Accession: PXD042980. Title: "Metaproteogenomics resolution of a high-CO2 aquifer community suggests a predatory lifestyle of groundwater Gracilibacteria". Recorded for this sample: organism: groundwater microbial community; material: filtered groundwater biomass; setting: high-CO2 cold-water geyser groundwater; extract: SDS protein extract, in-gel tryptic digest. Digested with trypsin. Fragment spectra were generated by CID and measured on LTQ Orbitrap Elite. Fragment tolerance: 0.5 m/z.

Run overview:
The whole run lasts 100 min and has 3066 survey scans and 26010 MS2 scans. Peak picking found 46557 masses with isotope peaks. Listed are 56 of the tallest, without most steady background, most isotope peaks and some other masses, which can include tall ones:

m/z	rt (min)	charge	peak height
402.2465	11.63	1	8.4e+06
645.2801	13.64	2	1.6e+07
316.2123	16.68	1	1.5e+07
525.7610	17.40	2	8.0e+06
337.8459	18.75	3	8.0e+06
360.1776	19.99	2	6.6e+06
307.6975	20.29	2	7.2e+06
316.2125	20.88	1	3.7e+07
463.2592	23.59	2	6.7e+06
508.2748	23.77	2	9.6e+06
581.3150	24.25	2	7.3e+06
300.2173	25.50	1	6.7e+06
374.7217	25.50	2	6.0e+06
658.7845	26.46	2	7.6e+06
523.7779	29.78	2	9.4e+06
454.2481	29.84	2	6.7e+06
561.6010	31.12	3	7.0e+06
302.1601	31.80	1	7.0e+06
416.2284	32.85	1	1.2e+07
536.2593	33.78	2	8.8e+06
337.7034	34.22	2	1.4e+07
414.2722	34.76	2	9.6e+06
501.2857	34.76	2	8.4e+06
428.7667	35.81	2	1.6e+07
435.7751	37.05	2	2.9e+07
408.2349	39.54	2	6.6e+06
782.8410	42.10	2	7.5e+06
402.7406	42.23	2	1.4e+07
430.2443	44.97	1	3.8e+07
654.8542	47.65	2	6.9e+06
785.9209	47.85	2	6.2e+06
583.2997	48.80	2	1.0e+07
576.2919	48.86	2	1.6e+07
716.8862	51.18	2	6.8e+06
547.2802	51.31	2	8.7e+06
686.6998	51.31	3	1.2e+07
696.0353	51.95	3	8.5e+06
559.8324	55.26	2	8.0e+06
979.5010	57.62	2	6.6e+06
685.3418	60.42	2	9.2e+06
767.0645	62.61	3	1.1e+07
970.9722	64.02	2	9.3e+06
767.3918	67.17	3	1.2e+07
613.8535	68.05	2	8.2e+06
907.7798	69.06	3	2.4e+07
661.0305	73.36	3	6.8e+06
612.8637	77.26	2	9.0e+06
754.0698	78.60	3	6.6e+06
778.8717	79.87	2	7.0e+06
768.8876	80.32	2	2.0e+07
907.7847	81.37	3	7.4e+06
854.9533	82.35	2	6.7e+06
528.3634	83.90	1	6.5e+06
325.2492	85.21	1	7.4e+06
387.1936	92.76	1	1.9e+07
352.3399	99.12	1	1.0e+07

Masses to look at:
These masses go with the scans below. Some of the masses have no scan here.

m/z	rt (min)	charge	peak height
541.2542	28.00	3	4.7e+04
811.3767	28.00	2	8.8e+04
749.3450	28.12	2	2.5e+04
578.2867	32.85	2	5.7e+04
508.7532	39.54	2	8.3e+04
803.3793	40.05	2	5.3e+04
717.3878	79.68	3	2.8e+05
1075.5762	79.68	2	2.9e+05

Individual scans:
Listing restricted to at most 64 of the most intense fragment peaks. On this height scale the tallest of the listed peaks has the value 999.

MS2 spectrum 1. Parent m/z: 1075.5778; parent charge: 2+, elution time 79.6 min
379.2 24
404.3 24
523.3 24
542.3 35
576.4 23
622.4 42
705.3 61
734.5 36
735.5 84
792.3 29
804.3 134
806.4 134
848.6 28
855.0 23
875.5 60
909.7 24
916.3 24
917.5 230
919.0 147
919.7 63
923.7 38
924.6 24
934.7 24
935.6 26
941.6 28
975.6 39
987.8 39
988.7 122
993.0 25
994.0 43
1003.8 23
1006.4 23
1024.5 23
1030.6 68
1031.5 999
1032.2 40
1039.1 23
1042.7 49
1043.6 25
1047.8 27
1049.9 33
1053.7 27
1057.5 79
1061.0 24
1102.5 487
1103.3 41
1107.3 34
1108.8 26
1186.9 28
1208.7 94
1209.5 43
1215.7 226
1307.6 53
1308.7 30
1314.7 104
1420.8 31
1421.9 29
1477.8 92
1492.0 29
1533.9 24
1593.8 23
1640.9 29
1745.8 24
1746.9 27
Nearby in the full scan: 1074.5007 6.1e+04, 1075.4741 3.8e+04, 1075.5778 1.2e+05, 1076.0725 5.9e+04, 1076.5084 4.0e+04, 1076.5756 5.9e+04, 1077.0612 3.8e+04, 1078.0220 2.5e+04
Best hit: LSIPVYYVLAPAEASSNLSR [very high, 99%]
Assigned peaks:
379.2 24 none
404.3 24 none
523.3 24 none
542.3 35 none
576.4 23 y5+
622.4 42 none
705.3 61 none
734.5 36 none
735.5 84 none
792.3 29 none
804.3 134 none
806.4 134 none
848.6 28 none
855.0 23 none
875.5 60 none
909.7 24 none
916.3 24 none
917.5 230 b8-H2O+ or y9-NH3+
919.0 147 y17++
919.7 63 none
923.7 38 none
924.6 24 none
934.7 24 none
935.6 26 b8+
941.6 28 none
975.6 39 y18++
987.8 39 none
988.7 122 none
993.0 25 none
994.0 43 none
1003.8 23 none
1006.4 23 none
1024.5 23 none
1030.6 68 b9-H2O+
1031.5 999 y10+
1032.2 40 none
1039.1 23 none
1042.7 49 none
1043.6 25 none
1047.8 27 none
1049.9 33 none
1053.7 27 none
1057.5 79 none
1061.0 24 none
1102.5 487 y11+
1103.3 41 none
1107.3 34 none
1108.8 26 none
1186.9 28 none
1208.7 94 none
1209.5 43 none
1215.7 226 y12+
1307.6 53 none
1308.7 30 none
1314.7 104 y13+
1420.8 31 none
1421.9 29 none
1477.8 92 y14+
1492.0 29 none
1533.9 24 none
1593.8 23 none
1640.9 29 y15+
1745.8 24 none
1746.9 27 none

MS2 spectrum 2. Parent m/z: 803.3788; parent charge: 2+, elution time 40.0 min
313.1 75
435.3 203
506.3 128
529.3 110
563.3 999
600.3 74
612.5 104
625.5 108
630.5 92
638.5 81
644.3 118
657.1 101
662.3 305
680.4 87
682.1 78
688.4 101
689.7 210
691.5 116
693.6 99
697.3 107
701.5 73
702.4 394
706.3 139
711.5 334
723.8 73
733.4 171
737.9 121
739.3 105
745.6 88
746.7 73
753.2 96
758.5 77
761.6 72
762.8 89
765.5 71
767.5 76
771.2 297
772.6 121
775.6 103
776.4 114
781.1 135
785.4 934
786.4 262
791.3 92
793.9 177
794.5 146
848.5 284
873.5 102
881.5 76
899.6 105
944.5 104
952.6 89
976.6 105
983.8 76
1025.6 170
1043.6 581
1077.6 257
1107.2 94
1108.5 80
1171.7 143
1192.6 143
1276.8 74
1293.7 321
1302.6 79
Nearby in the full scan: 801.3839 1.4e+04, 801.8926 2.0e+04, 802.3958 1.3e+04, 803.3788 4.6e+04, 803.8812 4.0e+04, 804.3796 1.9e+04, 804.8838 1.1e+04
Best hit: AIQTDTQDAVGAMER [very high, 99%]
Assigned peaks:
313.1 75 b3+
435.3 203 y3+
506.3 128 y4+
529.3 110 b5+
563.3 999 y5+
600.3 74 none
612.5 104 b6-H2O+
625.5 108 none
630.5 92 b6+
638.5 81 none
644.3 118 none
657.1 101 none
662.3 305 y6+
680.4 87 none
682.1 78 none
688.4 101 none
689.7 210 none
691.5 116 none
693.6 99 none
697.3 107 none
701.5 73 none
702.4 394 y13-H2O++
706.3 139 none
711.5 334 y13++
723.8 73 none
733.4 171 y7+
737.9 121 none
739.3 105 none
745.6 88 none
746.7 73 none
753.2 96 none
758.5 77 b7+
761.6 72 none
762.8 89 none
765.5 71 none
767.5 76 none
771.2 297 none
772.6 121 none
775.6 103 none
776.4 114 none
781.1 135 none
785.4 934 none
786.4 262 none
791.3 92 none
793.9 177 none
794.5 146 precursor-H2O++
848.5 284 y8+
873.5 102 b8+
881.5 76 none
899.6 105 none
944.5 104 b9+
952.6 89 none
976.6 105 y9+
983.8 76 none
1025.6 170 b10-H2O+
1043.6 581 b10+
1077.6 257 y10+
1107.2 94 none
1108.5 80 none
1171.7 143 b12+
1192.6 143 y11+
1276.8 74 none
1293.7 321 y12+
1302.6 79 b13+

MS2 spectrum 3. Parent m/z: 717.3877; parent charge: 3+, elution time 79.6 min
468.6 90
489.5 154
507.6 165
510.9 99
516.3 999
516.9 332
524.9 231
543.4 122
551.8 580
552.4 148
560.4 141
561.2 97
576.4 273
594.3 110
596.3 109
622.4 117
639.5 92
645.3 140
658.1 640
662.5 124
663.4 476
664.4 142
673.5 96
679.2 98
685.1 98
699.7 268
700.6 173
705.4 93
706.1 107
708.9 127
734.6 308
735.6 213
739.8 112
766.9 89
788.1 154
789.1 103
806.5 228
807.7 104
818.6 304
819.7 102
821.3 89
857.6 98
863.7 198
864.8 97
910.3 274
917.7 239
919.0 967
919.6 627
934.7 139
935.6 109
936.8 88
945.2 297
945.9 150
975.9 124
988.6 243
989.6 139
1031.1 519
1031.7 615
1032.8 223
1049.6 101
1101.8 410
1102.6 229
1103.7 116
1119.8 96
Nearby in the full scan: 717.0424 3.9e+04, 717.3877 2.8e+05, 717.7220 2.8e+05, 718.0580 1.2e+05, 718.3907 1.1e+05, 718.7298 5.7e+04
Same neutral mass as scan 1, at another charge and at about the same time. Shared peaks include scan 1's y5+, y10+, y17++ and y18++.
Best hit: LSIPVYYVLAPAEASSNLSR [very high, 99%]
Assigned peaks:
468.6 90 none
489.5 154 y4+
507.6 165 none
510.9 99 none
516.3 999 y10++
516.9 332 none
524.9 231 none
543.4 122 none
551.8 580 y11++
552.4 148 none
560.4 141 b10++
561.2 97 none
576.4 273 y5+
594.3 110 none
596.3 109 none
622.4 117 none
639.5 92 none
645.3 140 none
658.1 640 y13++
662.5 124 none
663.4 476 y6+
664.4 142 y6+ isotope
673.5 96 b6+
679.2 98 none
685.1 98 none
699.7 268 none
700.6 173 none
705.4 93 none
706.1 107 none
708.9 127 b13++
734.6 308 y7+
735.6 213 none
739.8 112 y14++
766.9 89 none
788.1 154 b15++
789.1 103 none
806.5 228 none
807.7 104 none
818.6 304 b7-H2O+
819.7 102 b7-H2O+ isotope
821.3 89 y15++
857.6 98 none
863.7 198 y8+
864.8 97 y8+ isotope
910.3 274 none
917.7 239 none
919.0 967 y17++
919.6 627 none
934.7 139 y9+
935.6 109 none
936.8 88 none
945.2 297 b18++
945.9 150 none
975.9 124 y18++
988.6 243 b19++
989.6 139 none
1031.1 519 none
1031.7 615 y10+
1032.8 223 y10+ isotope
1049.6 101 none
1101.8 410 none
1102.6 229 none
1103.7 116 none
1119.8 96 b10+

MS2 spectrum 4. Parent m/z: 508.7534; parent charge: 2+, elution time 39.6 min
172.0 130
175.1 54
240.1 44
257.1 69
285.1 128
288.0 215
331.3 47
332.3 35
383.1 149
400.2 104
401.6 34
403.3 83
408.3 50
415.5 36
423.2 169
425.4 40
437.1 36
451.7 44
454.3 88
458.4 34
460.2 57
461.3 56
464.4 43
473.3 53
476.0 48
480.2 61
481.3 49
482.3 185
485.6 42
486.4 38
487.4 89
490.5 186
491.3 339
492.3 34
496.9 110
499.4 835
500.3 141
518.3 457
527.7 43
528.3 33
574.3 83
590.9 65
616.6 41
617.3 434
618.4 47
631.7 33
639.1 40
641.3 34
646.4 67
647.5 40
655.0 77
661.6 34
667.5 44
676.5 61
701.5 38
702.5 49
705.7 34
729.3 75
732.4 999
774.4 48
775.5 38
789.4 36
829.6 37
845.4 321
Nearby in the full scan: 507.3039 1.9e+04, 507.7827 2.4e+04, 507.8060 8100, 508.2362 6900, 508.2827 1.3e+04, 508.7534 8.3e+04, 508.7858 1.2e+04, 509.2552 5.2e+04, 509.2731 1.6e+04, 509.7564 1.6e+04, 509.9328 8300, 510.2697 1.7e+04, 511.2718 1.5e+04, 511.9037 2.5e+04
Best hit: GNIDVDDLR [very high, 99%]
Assigned peaks:
172.0 130 b2+
175.1 54 y1+
240.1 44 none
257.1 69 a3+
285.1 128 b3+
288.0 215 none
331.3 47 none
332.3 35 none
383.1 149 b4-NH3+
400.2 104 b4+
401.6 34 none
403.3 83 y3+
408.3 50 none
415.5 36 none
423.2 169 y7++
425.4 40 none
437.1 36 none
451.7 44 none
454.3 88 none
458.4 34 none
460.2 57 none
461.3 56 none
464.4 43 none
473.3 53 none
476.0 48 none
480.2 61 none
481.3 49 none
482.3 185 b5-NH3+
485.6 42 none
486.4 38 none
487.4 89 none
490.5 186 none
491.3 339 none
492.3 34 none
496.9 110 none
499.4 835 none
500.3 141 none
518.3 457 y4+
527.7 43 none
528.3 33 none
574.3 83 none
590.9 65 none
616.6 41 none
617.3 434 y5+
618.4 47 y5+ isotope
631.7 33 none
639.1 40 none
641.3 34 none
646.4 67 none
647.5 40 none
655.0 77 none
661.6 34 none
667.5 44 none
676.5 61 none
701.5 38 none
702.5 49 none
705.7 34 none
729.3 75 b7+
732.4 999 y6+
774.4 48 none
775.5 38 none
789.4 36 none
829.6 37 none
845.4 321 y7+

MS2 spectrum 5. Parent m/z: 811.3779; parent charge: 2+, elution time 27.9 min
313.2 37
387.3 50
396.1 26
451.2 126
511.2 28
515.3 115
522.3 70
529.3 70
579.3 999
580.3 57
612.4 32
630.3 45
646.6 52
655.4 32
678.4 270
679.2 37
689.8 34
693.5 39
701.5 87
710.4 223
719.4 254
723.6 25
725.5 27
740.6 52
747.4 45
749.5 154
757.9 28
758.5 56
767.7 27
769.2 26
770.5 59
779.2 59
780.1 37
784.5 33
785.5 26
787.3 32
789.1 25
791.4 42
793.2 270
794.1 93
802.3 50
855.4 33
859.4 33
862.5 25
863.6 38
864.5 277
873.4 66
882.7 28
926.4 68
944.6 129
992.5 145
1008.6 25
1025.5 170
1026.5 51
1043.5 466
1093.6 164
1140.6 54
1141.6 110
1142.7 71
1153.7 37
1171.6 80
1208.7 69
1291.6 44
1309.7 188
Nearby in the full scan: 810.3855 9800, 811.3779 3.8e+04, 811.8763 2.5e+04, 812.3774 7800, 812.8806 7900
Compared with scan 2, this peptide measures about 16.00 Da heavier. Shared peaks include that scan's b3+, b5+, b6+, b7+, b8+, b9+, b10+ and b12+. Moved by the same mass: that scan's y3+ to 451.2, y4+ to 522.3, y5+ to 579.3, y6+ to 678.4, y7+ to 749.5.
Best hit: AIQTDTQDAVGAM(ox)ER [very high, 99%]
Assigned peaks:
313.2 37 b3+
387.3 50 none
396.1 26 none
451.2 126 y3+
511.2 28 b5-H2O+
515.3 115 none
522.3 70 y4+
529.3 70 b5+
579.3 999 y5+
580.3 57 y5+ isotope
612.4 32 b6-H2O+
630.3 45 b6+
646.6 52 none
655.4 32 y12++
678.4 270 y6+
679.2 37 y6+ isotope
689.8 34 none
693.5 39 none
701.5 87 none
710.4 223 y13-H2O++
719.4 254 y13++
723.6 25 none
725.5 27 none
740.6 52 b7-H2O+
747.4 45 none
749.5 154 y7+
757.9 28 none
758.5 56 b7+
767.7 27 none
769.2 26 none
770.5 59 none
779.2 59 none
780.1 37 none
784.5 33 none
785.5 26 none
787.3 32 none
789.1 25 none
791.4 42 none
793.2 270 none
794.1 93 none
802.3 50 none
855.4 33 b8-H2O+
859.4 33 none
862.5 25 none
863.6 38 none
864.5 277 y8+
873.4 66 b8+
882.7 28 none
926.4 68 b9-H2O+
944.6 129 b9+
992.5 145 y9+
1008.6 25 none
1025.5 170 b10-H2O+
1026.5 51 none
1043.5 466 b10+
1093.6 164 y10+
1140.6 54 none
1141.6 110 none
1142.7 71 none
1153.7 37 b12-H2O+
1171.6 80 b12+
1208.7 69 y11+
1291.6 44 y12-H2O+
1309.7 188 y12+

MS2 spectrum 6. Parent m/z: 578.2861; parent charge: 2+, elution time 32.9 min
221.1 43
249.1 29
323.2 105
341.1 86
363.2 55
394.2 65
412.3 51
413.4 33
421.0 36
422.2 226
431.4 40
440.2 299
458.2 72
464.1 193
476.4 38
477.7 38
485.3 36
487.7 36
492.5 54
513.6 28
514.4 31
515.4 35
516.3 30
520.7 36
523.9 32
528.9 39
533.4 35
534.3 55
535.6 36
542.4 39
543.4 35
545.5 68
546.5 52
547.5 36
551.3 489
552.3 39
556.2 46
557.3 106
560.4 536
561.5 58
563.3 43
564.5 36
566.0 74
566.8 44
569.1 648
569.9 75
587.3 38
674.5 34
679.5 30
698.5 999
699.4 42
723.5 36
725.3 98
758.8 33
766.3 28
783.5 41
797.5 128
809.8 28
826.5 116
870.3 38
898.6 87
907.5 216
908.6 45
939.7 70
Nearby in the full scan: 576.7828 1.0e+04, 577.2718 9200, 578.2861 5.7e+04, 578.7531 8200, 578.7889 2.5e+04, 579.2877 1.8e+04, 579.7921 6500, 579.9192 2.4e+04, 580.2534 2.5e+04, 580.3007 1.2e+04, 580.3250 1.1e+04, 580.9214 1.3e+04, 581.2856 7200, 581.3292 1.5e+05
Best hit: EGATVFSTSTR [very high, 98%]
Assigned peaks:
221.1 43 none
249.1 29 none
323.2 105 none
341.1 86 b4-H2O+
363.2 55 y3+
394.2 65 none
412.3 51 none
413.4 33 none
421.0 36 none
422.2 226 none
431.4 40 none
440.2 299 b5-H2O+
458.2 72 b5+
464.1 193 y4+
476.4 38 none
477.7 38 none
485.3 36 none
487.7 36 none
492.5 54 none
513.6 28 none
514.4 31 none
515.4 35 none
516.3 30 none
520.7 36 none
523.9 32 none
528.9 39 none
533.4 35 none
534.3 55 y5-NH3+
535.6 36 none
542.4 39 none
543.4 35 none
545.5 68 none
546.5 52 none
547.5 36 none
551.3 489 y5+
552.3 39 y5+ isotope
556.2 46 none
557.3 106 none
560.4 536 none
561.5 58 none
563.3 43 none
564.5 36 none
566.0 74 none
566.8 44 none
569.1 648 precursor-H2O++
569.9 75 none
587.3 38 b6-H2O+
674.5 34 none
679.5 30 none
698.5 999 y6+
699.4 42 y6+ isotope
723.5 36 none
725.3 98 none
758.8 33 none
766.3 28 none
783.5 41 none
797.5 128 y7+
809.8 28 none
826.5 116 none
870.3 38 none
898.6 87 y8+
907.5 216 none
908.6 45 none
939.7 70 none

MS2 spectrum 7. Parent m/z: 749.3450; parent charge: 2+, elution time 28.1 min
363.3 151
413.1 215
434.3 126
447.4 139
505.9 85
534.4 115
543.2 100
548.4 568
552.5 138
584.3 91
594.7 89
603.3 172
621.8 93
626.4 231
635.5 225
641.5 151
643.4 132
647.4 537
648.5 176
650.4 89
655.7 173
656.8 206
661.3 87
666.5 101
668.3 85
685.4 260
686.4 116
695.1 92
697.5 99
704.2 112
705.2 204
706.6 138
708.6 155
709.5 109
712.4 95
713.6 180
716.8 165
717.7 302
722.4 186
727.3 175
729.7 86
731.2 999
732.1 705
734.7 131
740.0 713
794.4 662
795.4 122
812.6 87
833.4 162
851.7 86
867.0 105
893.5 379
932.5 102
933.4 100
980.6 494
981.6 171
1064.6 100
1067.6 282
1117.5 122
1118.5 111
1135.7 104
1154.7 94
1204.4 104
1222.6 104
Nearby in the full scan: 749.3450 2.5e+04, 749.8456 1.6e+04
Best hit: EVDSSSVM(ox)VNASTR [very high, 99%]
Assigned peaks:
363.3 151 y3+
413.1 215 none
434.3 126 y4+
447.4 139 y8++
505.9 85 none
534.4 115 y10++
543.2 100 none
548.4 568 y5+
552.5 138 none
584.3 91 none
594.7 89 none
603.3 172 none
621.8 93 none
626.4 231 none
635.5 225 y12++
641.5 151 none
643.4 132 none
647.4 537 y6+
648.5 176 y6+ isotope
650.4 89 none
655.7 173 none
656.8 206 none
661.3 87 none
666.5 101 none
668.3 85 none
685.4 260 none
686.4 116 none
695.1 92 none
697.5 99 none
704.2 112 none
705.2 204 none
706.6 138 none
708.6 155 none
709.5 109 none
712.4 95 none
713.6 180 none
716.8 165 none
717.7 302 none
722.4 186 none
727.3 175 none
729.7 86 none
731.2 999 none
732.1 705 none
734.7 131 none
740.0 713 precursor-H2O++
794.4 662 y7+
795.4 122 y7+ isotope
812.6 87 none
833.4 162 b8-H2O+
851.7 86 none
867.0 105 none
893.5 379 y8+
932.5 102 b9-H2O+
933.4 100 none
980.6 494 y9+
981.6 171 y9+ isotope
1064.6 100 b10+
1067.6 282 y10+
1117.5 122 b11-H2O+
1118.5 111 none
1135.7 104 b11+
1154.7 94 y11+
1204.4 104 none
1222.6 104 b12+

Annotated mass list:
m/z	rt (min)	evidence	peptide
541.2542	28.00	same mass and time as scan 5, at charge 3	AIQTDTQDAVGAM(ox)ER
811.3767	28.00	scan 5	AIQTDTQDAVGAM(ox)ER
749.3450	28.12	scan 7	EVDSSSVM(ox)VNASTR
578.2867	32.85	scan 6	EGATVFSTSTR
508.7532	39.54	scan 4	GNIDVDDLR
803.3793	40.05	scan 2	AIQTDTQDAVGAMER
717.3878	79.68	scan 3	LSIPVYYVLAPAEASSNLSR
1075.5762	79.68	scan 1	LSIPVYYVLAPAEASSNLSR